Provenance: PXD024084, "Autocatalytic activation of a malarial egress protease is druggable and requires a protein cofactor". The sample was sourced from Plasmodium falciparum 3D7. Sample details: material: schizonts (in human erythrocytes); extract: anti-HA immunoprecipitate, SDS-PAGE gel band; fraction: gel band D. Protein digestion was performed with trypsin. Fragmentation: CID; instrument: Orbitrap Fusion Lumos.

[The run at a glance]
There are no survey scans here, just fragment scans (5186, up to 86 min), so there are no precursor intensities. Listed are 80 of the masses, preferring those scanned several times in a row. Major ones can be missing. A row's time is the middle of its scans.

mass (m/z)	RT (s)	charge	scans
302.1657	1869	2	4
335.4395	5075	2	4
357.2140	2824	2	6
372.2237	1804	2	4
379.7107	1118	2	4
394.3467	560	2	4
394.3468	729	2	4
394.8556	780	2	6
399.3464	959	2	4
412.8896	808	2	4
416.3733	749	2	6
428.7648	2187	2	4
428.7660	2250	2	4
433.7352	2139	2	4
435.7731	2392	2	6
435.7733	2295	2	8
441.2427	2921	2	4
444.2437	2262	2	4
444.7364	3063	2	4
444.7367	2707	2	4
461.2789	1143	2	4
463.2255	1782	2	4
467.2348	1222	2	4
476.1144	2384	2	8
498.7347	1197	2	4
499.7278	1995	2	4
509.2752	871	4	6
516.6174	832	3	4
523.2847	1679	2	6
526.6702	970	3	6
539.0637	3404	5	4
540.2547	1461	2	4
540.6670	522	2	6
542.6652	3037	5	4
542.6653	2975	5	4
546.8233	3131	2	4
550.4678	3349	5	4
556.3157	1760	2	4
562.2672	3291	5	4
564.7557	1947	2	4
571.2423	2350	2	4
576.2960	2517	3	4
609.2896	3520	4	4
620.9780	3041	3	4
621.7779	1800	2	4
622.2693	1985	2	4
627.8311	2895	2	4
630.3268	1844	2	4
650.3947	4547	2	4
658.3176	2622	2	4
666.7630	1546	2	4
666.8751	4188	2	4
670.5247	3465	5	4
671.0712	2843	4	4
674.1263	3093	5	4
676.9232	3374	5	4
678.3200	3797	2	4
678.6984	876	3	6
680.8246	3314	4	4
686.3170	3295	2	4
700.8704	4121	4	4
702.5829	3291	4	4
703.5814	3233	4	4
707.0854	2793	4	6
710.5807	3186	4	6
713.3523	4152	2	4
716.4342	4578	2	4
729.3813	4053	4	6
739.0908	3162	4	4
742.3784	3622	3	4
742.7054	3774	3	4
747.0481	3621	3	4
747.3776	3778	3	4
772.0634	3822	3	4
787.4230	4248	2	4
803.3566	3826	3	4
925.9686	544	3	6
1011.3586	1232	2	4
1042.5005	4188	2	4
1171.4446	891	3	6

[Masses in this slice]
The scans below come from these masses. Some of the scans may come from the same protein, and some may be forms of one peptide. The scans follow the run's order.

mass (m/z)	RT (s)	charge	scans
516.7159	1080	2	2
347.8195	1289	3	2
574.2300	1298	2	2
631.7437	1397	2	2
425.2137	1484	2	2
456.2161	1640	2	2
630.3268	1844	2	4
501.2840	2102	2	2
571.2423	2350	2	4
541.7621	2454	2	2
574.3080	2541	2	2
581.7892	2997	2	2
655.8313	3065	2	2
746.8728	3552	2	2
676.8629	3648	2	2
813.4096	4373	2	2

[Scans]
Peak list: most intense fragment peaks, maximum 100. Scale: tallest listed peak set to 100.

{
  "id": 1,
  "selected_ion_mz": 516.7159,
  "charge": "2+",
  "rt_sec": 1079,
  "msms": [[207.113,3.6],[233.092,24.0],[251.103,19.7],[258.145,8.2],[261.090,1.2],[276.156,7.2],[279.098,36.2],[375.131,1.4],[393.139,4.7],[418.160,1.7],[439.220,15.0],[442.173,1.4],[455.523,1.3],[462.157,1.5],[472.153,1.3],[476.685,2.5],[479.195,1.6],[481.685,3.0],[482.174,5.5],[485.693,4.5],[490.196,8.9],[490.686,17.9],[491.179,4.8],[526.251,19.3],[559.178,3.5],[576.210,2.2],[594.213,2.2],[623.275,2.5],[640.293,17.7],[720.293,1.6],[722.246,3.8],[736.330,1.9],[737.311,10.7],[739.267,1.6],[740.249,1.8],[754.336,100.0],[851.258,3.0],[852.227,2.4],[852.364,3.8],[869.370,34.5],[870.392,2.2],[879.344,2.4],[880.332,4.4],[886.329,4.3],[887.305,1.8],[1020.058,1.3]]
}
Marked peaks: y_6 = 754.34; b_2 = 279.10; y_7 = 869.37; a_2 = 251.10; y_4 = 526.25; y_5 = 640.29; y_3 = 439.22; y_6-NH3 = 737.31; y_2-H2O = 258.15; y_2 = 276.16; b_3 = 393.14; b_7 = 886.33; y_5-NH3 = 623.28; b_5-H2O = 576.21; b_5 = 594.21; y_6-H2O = 736.33; b_6-NH3 = 740.25; b_6-H2O = 739.27; b_3-H2O = 375.13; b_2-H2O = 261.09
Candidate sequences:
- YDNNSYEK - high, 99%
From: Serine-repeat antigen protein 6 (SERA6, Q9TY96)

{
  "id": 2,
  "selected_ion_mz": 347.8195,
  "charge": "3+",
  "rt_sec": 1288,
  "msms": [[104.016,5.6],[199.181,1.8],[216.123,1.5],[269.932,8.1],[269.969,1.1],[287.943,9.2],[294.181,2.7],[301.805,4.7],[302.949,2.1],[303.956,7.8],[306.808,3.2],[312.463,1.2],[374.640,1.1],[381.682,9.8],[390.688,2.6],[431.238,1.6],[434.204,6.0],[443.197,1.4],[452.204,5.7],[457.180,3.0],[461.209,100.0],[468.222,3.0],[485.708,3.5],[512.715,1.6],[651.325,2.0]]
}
Marked peaks: y_6-H2O^2+ = 381.68; y_7^2+ = 434.20; y_2 = 294.18; y_6^2+ = 390.69; y_5 = 651.33; y_3 = 431.24; y_3^2+ = 216.12; b_6^2+ = 374.64
Candidate sequences:
- C[Propionamide]SEGYHFK - low, 40%
From: Serine-repeat antigen protein 6 (SERA6, Q9TY96), if the peptide is right

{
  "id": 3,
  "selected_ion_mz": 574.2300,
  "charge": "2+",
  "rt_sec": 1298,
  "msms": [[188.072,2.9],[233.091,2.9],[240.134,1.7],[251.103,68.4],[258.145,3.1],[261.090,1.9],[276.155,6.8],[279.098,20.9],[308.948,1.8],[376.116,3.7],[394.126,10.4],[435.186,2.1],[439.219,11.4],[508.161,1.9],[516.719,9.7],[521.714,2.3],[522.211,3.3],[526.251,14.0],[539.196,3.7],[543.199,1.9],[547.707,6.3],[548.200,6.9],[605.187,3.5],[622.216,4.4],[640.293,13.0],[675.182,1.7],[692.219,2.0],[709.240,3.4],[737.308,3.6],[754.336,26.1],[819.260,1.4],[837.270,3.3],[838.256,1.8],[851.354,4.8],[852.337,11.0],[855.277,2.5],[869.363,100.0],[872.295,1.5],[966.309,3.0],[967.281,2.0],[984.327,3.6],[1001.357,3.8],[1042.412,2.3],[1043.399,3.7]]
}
Relative to scan 1, the neutral mass is about 115.03 Da heavier. The peaks in common include scan 1's y_2, y_3, y_4, y_5, y_6 and y_7. Shifted by that mass: scan 1's b_2 to 394.13 (b_3 here), b_3 to 508.16 (b_4 here), b_5 to 709.24 (b_6 here), b_7 to 1001.36 (b_8 here).
Marked peaks: y_7 = 869.36; a_2 = 251.10; y_6 = 754.34; b_2 = 279.10; y_4 = 526.25; y_5 = 640.29; y_3 = 439.22; y_7-NH3 = 852.34; b_3 = 394.13; y_8^2+ = 516.72; y_2 = 276.16; y_7-H2O = 851.35; b_5 = 622.22; b_8 = 1001.36; b_3-H2O = 376.12; b_8-NH3 = 984.33; y_6-NH3 = 737.31; b_5-NH3 = 605.19; b_6 = 709.24; y_2-H2O = 258.15; b_7-NH3 = 855.28; y_7^2+ = 435.19; b_6-NH3 = 692.22; b_2-H2O = 261.09; b_4 = 508.16; b_7 = 872.30
Candidate sequences:
- DYDNNSYEK - high, 99%
From: Serine-repeat antigen protein 6 (SERA6, Q9TY96)

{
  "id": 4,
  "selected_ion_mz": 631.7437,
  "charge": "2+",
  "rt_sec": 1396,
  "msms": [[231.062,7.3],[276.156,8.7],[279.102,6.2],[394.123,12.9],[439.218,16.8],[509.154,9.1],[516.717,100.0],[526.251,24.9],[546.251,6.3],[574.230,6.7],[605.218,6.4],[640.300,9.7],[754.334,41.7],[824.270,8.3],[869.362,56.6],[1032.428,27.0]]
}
Against scan 3, the neutral mass is about 115.03 Da heavier. The peaks in common include scan 3's y_2, y_3, y_4, y_5, y_6, y_7 and y_8^2+. Moved by the same mass: that scan's b_2 to 394.12 (b_3 here), b_3 to 509.15 (b_4 here), b_6 to 824.27 (b_7 here).
Marked peaks: y_8^2+ = 516.72; y_7 = 869.36; y_6 = 754.33; y_8 = 1032.43; y_4 = 526.25; y_3 = 439.22; b_3 = 394.12; y_5 = 640.30; b_4 = 509.15; y_2 = 276.16; b_7 = 824.27; b_2 = 231.06; y_9^2+ = 574.23
Candidate sequences:
- DDYDNNSYEK - high, 99%
From: Serine-repeat antigen protein 6 (SERA6, Q9TY96)

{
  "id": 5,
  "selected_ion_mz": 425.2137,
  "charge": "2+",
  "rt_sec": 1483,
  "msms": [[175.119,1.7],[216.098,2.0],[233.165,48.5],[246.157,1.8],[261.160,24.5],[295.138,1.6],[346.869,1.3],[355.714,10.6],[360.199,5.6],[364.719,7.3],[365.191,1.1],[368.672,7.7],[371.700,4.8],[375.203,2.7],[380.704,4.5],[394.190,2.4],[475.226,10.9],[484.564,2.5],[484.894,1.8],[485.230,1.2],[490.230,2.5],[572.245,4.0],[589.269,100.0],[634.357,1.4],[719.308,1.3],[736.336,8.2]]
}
Marked peaks: y_5 = 589.27; a_2 = 233.17; b_2 = 261.16; y_4 = 475.23; y_6 = 736.34; y_6^2+ = 368.67; y_3 = 360.20; y_5-NH3 = 572.25; b_3 = 375.20; b_4 = 490.23; y_2 = 246.16; y_1 = 175.12; y_5^2+ = 295.14; y_6-NH3 = 719.31
Candidate sequences:
- LFNDNAR - high, 99%
From: Serine-repeat antigen protein 6 (SERA6, Q9TY96)

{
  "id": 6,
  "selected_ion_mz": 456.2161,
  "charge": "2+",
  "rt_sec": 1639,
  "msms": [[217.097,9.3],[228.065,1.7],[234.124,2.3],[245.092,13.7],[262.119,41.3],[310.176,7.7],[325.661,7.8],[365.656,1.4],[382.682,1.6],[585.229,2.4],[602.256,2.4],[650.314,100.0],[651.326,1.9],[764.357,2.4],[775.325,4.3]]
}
Marked peaks: y_5 = 650.31; b_2 = 262.12; b_2-NH3 = 245.09; y_5^2+ = 325.66; y_2 = 310.18; b_5 = 602.26; b_5-NH3 = 585.23; y_6 = 764.36; a_2 = 234.12; y_6^2+ = 382.68
Candidate sequences:
- FNPNEYK - fairly high, 90%
From: Serine-repeat antigen protein 6 (SERA6, Q9TY96)

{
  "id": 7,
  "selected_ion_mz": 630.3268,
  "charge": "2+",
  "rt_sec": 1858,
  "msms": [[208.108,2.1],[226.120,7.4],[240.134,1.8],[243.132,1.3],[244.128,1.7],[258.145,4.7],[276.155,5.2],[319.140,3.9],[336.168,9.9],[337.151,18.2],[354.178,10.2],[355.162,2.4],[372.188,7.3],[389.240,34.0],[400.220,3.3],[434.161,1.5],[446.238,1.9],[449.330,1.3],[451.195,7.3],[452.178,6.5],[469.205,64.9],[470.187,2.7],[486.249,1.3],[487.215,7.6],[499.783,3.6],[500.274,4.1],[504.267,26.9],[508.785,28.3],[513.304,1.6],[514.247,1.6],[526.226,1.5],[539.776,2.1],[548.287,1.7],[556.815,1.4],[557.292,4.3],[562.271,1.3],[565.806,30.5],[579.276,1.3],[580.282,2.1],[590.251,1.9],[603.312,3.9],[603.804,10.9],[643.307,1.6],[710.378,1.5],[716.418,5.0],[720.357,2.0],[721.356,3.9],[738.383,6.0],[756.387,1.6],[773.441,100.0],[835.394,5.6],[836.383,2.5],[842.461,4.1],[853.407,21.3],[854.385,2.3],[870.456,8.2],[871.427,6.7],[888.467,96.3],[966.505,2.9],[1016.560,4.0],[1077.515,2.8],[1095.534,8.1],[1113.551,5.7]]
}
Marked peaks: y_7 = 773.44; y_8 = 888.47; b_4-H2O = 469.21; y_3 = 389.24; y_10^2+ = 565.81; y_9^2+ = 508.79; y_4 = 504.27; b_8-H2O = 853.41; b_3-H2O = 354.18; y_8-H2O = 870.46; b_10-H2O = 1095.53; b_4 = 487.22; b_3 = 372.19; b_7-H2O = 738.38; b_10 = 1113.55; y_2 = 276.16; y_6 = 716.42; y_2-H2O = 258.15; y_10-NH3^2+ = 557.29; y_9-NH3^2+ = 500.27; y_9 = 1016.56; y_9-H2O^2+ = 499.78; internal-KN[Deamidated]GV = 400.22; b_4-NH3 = 470.19; b_3-NH3 = 355.16; b_8-NH3 = 854.39; internal-KN[Deamidated] = 244.13; b_7 = 756.39; b_6 = 643.31; b_5-H2O = 526.23; internal-LE = 243.13
Candidate sequences:
- ENKN[Deamidated]GVIDLEK - high, 99%
From: Serine-repeat antigen protein 6 (SERA6, Q9TY96)

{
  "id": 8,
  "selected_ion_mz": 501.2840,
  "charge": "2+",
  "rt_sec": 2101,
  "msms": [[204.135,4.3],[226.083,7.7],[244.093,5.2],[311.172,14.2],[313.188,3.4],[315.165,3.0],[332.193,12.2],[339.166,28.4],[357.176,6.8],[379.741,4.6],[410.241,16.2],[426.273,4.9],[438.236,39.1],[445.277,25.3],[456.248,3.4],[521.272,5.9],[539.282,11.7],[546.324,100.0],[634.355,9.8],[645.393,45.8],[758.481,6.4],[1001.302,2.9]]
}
Marked peaks: y_5 = 546.32; y_6 = 645.39; b_4-H2O = 438.24; b_3-H2O = 339.17; y_4 = 445.28; y_3 = 332.19; b_5-H2O = 539.28; b_2-H2O = 226.08; b_3 = 357.18; y_7 = 758.48; b_2 = 244.09; y_7^2+ = 379.74; y_2 = 204.14; b_4 = 456.25; y_3-NH3 = 315.17
Candidate sequences:
- ENIVTLQGK - high, 99%
From: Serine-repeat antigen protein 6 (SERA6, Q9TY96)

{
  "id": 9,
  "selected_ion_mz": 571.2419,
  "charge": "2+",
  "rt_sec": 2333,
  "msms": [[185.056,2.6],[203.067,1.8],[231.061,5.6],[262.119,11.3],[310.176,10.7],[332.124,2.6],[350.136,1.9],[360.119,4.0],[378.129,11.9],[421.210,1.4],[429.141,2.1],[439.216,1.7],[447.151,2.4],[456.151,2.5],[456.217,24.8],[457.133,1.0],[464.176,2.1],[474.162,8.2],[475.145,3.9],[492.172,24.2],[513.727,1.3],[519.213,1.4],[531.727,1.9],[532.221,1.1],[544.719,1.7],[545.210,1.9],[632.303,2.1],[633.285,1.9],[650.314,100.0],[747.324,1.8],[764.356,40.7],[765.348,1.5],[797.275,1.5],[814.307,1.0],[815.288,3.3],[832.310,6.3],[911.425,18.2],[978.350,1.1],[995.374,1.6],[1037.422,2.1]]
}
Relative to scan 6, the neutral mass is about 230.05 Da heavier. Recurring here: that scan's y_2, y_5 and y_6. Moved by the same mass: that scan's b_2 to 492.17 (b_4 here), b_5 to 832.31 (b_7 here).
Marked peaks: y_5 = 650.31; y_6 = 764.36; y_7^2+ = 456.22; b_4 = 492.17; y_7 = 911.43; b_3 = 378.13; internal-FN = 262.12; y_2 = 310.18; b_4-H2O = 474.16; b_7 = 832.31; b_2 = 231.06; b_3-H2O = 360.12; b_4-NH3 = 475.15; b_7-NH3 = 815.29; a_4 = 464.18; y_5-H2O = 632.30; a_3 = 350.14; y_5-NH3 = 633.29; y_6-NH3 = 747.32; a_2 = 203.07; y_3 = 439.22; b_8 = 995.37; y_3-H2O = 421.21; y_8^2+ = 513.73; b_8-NH3 = 978.35; b_7-H2O = 814.31
Candidate sequences:
- DDFNPNEYK - high, 99%
From: Serine-repeat antigen protein 6 (SERA6, Q9TY96)

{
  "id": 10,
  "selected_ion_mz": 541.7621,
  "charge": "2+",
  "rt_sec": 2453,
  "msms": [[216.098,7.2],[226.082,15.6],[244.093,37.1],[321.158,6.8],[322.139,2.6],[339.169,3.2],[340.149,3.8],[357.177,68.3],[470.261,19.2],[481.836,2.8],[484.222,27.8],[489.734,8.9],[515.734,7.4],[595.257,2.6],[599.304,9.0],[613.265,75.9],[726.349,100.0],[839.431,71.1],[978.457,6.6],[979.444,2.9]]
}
Marked peaks: y_5 = 726.35; y_4 = 613.27; y_6 = 839.43; b_3 = 357.18; b_2 = 244.09; y_3 = 484.22; b_4 = 470.26; b_2-H2O = 226.08; b_5 = 599.30; a_2 = 216.10; y_2 = 321.16; b_3-NH3 = 340.15; b_3-H2O = 339.17; y_4-H2O = 595.26
Candidate sequences:
- NELLEYC[Propionamide]K - medium, 75%
From: Serine-repeat antigen protein 6 (SERA6, Q9TY96), if the peptide is right

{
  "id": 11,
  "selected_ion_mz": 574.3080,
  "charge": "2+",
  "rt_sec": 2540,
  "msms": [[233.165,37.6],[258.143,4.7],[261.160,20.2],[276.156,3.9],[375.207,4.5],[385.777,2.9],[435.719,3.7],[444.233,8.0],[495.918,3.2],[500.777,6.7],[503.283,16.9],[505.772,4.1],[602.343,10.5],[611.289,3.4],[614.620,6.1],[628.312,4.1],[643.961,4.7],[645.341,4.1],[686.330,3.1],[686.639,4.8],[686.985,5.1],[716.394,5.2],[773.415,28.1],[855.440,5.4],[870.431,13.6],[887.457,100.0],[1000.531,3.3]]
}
Marked peaks: y_8 = 887.46; a_2 = 233.17; y_7 = 773.42; b_2 = 261.16; y_4 = 503.28; y_8-NH3 = 870.43; y_5 = 602.34; y_8^2+ = 444.23; y_9^2+ = 500.78; b_8-NH3 = 855.44; y_6 = 716.39; y_2-H2O = 258.14; b_3 = 375.21; b_6 = 645.34; b_6-NH3 = 628.31; y_2 = 276.16; y_8-NH3^2+ = 435.72; y_9 = 1000.53
Candidate sequences:
- FLNGNVNIEK - high, 99%
From: Serine-repeat antigen protein 6 (SERA6, Q9TY96)

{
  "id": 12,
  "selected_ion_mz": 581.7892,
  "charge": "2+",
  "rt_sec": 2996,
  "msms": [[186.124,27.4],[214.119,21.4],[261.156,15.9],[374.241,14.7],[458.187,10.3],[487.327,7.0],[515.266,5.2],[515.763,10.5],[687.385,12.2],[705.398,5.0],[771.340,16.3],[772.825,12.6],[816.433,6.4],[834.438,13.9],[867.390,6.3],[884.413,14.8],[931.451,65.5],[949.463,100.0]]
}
Marked peaks: y_7 = 949.46; y_7-H2O = 931.45; a_2 = 186.12; b_2 = 214.12; b_6-H2O = 771.34; y_2 = 261.16; b_7-H2O = 884.41; y_3 = 374.24; y_6 = 834.44; y_8-H2O^2+ = 515.76; b_4 = 458.19; y_4 = 487.33; y_6-H2O = 816.43; y_5 = 705.40
Candidate sequences:
- NVDEW[Dioxidation]ILNK - fairly high, 90%
From: Serine-repeat antigen protein 6 (SERA6, Q9TY96)

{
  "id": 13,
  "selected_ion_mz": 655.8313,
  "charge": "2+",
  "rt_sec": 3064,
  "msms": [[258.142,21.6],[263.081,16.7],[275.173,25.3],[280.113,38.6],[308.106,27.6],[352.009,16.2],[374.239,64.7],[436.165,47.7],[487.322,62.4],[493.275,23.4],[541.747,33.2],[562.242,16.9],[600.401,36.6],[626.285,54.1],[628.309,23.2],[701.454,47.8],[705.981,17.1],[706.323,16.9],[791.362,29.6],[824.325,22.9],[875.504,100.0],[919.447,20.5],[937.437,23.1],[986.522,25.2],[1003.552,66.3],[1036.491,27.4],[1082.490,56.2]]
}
Marked peaks: y_7 = 875.50; y_8 = 1003.55; y_3 = 374.24; y_4 = 487.32; y_6 = 701.45; b_3 = 436.17; a_2 = 280.11; y_5 = 600.40; b_2 = 308.11; b_8 = 1036.49; y_2 = 275.17; y_8-NH3 = 986.52; y_8-H2O^2+ = 493.28; b_7 = 937.44; y_2-NH3 = 258.14
Candidate sequences:
- C[Carbamidomethyl]FQC[Propionamide]TLLVQK - fairly high, 90%
From: Serine-repeat antigen protein 6 (SERA6, Q9TY96)

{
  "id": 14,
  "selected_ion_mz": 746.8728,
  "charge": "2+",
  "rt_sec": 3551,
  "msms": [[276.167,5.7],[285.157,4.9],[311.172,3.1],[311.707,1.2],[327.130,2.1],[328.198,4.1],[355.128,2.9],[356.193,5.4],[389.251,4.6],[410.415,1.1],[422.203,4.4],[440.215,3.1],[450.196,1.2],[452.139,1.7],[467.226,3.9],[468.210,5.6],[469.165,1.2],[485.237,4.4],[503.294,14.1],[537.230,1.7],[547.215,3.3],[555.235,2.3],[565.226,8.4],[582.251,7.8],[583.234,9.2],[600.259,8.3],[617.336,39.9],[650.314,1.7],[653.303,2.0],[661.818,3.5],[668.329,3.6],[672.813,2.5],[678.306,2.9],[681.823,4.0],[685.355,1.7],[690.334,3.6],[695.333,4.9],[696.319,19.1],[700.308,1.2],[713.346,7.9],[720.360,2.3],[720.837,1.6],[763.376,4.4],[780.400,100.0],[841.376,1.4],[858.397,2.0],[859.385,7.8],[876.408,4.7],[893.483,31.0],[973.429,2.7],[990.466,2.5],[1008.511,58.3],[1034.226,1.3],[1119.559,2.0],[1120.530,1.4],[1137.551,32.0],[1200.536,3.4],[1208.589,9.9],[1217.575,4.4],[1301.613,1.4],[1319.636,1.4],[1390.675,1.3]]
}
Marked peaks: y_6 = 780.40; y_8 = 1008.51; y_5 = 617.34; y_9 = 1137.55; y_7 = 893.48; b_7-NH3 = 696.32; y_4 = 503.29; y_10 = 1208.59; b_6-NH3 = 583.23; b_6 = 600.26; b_7 = 713.35; b_8-NH3 = 859.39; b_6-H2O = 582.25; y_2 = 276.17; b_5-NH3 = 468.21; b_4 = 356.19; b_3 = 285.16; b_7-H2O = 695.33; b_8 = 876.41; y_3 = 389.25; y_6-NH3 = 763.38; b_11 = 1217.58; b_5 = 485.24; a_4 = 328.20; y_12-NH3^2+ = 681.82; b_5-H2O = 467.23; y_12^2+ = 690.33; y_11^2+ = 661.82; b_9-NH3 = 973.43; b_8-H2O = 858.40; y_11-NH3^2+ = 653.30; a_7 = 685.36; y_9-NH3 = 1120.53; b_12-NH3 = 1301.61
Candidate sequences:
- LGNAEDIYNNLTR - high, 99%
From: Serine-repeat antigen protein 6 (SERA6, Q9TY96)

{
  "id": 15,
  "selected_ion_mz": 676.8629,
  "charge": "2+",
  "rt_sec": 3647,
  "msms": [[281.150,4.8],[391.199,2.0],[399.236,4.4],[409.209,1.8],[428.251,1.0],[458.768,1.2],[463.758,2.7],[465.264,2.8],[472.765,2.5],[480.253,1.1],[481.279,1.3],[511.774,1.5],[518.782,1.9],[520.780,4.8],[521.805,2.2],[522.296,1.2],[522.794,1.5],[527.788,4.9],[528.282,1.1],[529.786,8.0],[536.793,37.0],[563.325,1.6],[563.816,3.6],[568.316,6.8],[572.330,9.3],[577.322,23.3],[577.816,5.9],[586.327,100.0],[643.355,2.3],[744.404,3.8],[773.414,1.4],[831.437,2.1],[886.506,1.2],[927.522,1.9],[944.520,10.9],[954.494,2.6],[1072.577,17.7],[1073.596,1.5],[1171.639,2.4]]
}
Marked peaks: b_10^2+ = 586.33; b_9^2+ = 536.79; b_10-H2O^2+ = 577.32; b_9 = 1072.58; b_8 = 944.52; b_10-NH3^2+ = 577.82; b_9-H2O^2+ = 527.79; y_2 = 281.15; b_3 = 399.24; b_6 = 744.40; b_8-H2O^2+ = 463.76; y_8 = 954.49; b_8^2+ = 472.77; b_10 = 1171.64; b_5 = 643.36; b_7 = 831.44; y_3-H2O = 391.20; y_3 = 409.21; y_4 = 522.30; b_9-NH3^2+ = 528.28; internal-SIQV = 428.25
Candidate sequences:
- LERPFTSIQVY - high, 99%
From: Serine-repeat antigen protein 6 (SERA6, Q9TY96)

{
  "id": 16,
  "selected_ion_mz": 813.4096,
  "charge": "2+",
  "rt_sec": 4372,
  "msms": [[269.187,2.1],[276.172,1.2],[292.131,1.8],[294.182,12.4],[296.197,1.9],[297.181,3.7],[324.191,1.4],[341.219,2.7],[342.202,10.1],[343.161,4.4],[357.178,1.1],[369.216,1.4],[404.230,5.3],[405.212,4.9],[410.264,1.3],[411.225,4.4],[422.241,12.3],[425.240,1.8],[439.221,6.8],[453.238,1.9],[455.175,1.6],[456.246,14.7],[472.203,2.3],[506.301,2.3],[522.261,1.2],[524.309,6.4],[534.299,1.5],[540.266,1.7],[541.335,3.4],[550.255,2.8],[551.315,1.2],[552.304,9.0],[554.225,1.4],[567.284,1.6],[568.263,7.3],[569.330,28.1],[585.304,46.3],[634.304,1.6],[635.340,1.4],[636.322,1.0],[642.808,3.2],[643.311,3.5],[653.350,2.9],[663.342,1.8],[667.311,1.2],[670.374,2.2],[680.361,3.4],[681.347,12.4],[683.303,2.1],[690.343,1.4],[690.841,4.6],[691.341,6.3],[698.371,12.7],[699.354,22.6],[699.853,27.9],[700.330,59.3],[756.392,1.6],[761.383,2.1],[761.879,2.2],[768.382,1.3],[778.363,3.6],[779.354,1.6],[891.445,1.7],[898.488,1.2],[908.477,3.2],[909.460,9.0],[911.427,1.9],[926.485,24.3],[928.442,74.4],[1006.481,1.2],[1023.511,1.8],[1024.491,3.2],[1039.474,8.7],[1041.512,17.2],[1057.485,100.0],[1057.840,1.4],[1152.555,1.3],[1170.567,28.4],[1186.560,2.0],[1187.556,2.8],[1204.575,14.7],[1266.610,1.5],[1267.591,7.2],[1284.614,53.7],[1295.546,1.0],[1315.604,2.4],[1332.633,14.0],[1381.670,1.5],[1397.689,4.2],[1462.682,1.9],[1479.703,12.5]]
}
Marked peaks: y_8 = 1057.49; y_7 = 928.44; y_5 = 700.33; y_10 = 1284.61; y_4 = 585.30; y_9 = 1170.57; b_5 = 569.33; y_11^2+ M+1 = 699.85; b_8 = 926.49; y_11^2+ = 699.35; b_9 = 1041.51; b_4 = 456.25; b_10 = 1204.58; b_11 = 1332.63; b_6 = 698.37; b_12 = 1479.70; y_2 = 294.18; b_6-NH3 = 681.35; y_3 = 422.24; b_3 = 342.20; b_5-NH3 = 552.30; b_8-NH3 = 909.46; y_8-H2O = 1039.47; y_10-NH3 = 1267.59; b_4-NH3 = 439.22; y_11-NH3^2+ M+1 = 691.34; y_3-H2O = 404.23; y_3-NH3 = 405.21; y_11-NH3^2+ = 690.84; y_11 = 1397.69; y_10^2+ M+1 = 643.31; b_6-H2O = 680.36; a_5 = 541.34; y_10^2+ = 642.81; b_8-H2O = 908.48; b_9-NH3 = 1024.49; b_10-NH3 = 1187.56; internal-LIN = 341.22; b_11-NH3 = 1315.60; internal-NLED = 472.20; a_6 = 670.37; y_5-NH3 = 683.30; b_10-H2O = 1186.56; b_12-NH3 = 1462.68; internal-YQ = 292.13; y_10-H2O = 1266.61; y_11-H2O^2+ = 690.34; internal-DYQF = 554.23; b_3-H2O = 324.19; y_9-H2O = 1152.56; a_8 = 898.49; y_2-H2O = 276.17; b_5-H2O = 551.32; internal-NLE = 357.18
Candidate sequences:
- DLINLEDLDYQFK - fairly high, 90%
From: Serine-repeat antigen protein 6 (SERA6, Q9TY96)

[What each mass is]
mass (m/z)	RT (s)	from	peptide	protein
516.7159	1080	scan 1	YDNNSYEK	SERA6
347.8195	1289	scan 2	C[Propionamide]SEGYHFK (only a guess)	SERA6, if the peptide is right
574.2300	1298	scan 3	DYDNNSYEK	SERA6
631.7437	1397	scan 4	DDYDNNSYEK	SERA6
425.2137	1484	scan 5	LFNDNAR	SERA6
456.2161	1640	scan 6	FNPNEYK	SERA6
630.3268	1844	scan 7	ENKN[Deamidated]GVIDLEK	SERA6
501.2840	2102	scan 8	ENIVTLQGK	SERA6
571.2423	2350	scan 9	DDFNPNEYK	SERA6
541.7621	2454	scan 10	NELLEYC[Propionamide]K (uncertain)	SERA6, if the peptide is right
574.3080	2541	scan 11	FLNGNVNIEK	SERA6
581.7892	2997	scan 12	NVDEW[Dioxidation]ILNK	SERA6
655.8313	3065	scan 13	C[Carbamidomethyl]FQC[Propionamide]TLLVQK	SERA6
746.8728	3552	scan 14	LGNAEDIYNNLTR	SERA6
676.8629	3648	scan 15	LERPFTSIQVY	SERA6
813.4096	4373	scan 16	DLINLEDLDYQFK	SERA6

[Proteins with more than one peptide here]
- Scans 1, 3, 4, 5, 6, 7, 8, 9, 11, 12, 13, 14, 15 and 16: 14 peptides of Serine-repeat antigen protein 6 (SERA6, Q9TY96). These scans cover residues 218-224, 282-292, 324-343, 371-379, 404-416, 440-452, 460-468, 478-486, 569-578 and 587-597 of its 1031 residues. Scans 2 and 10 may belong here too.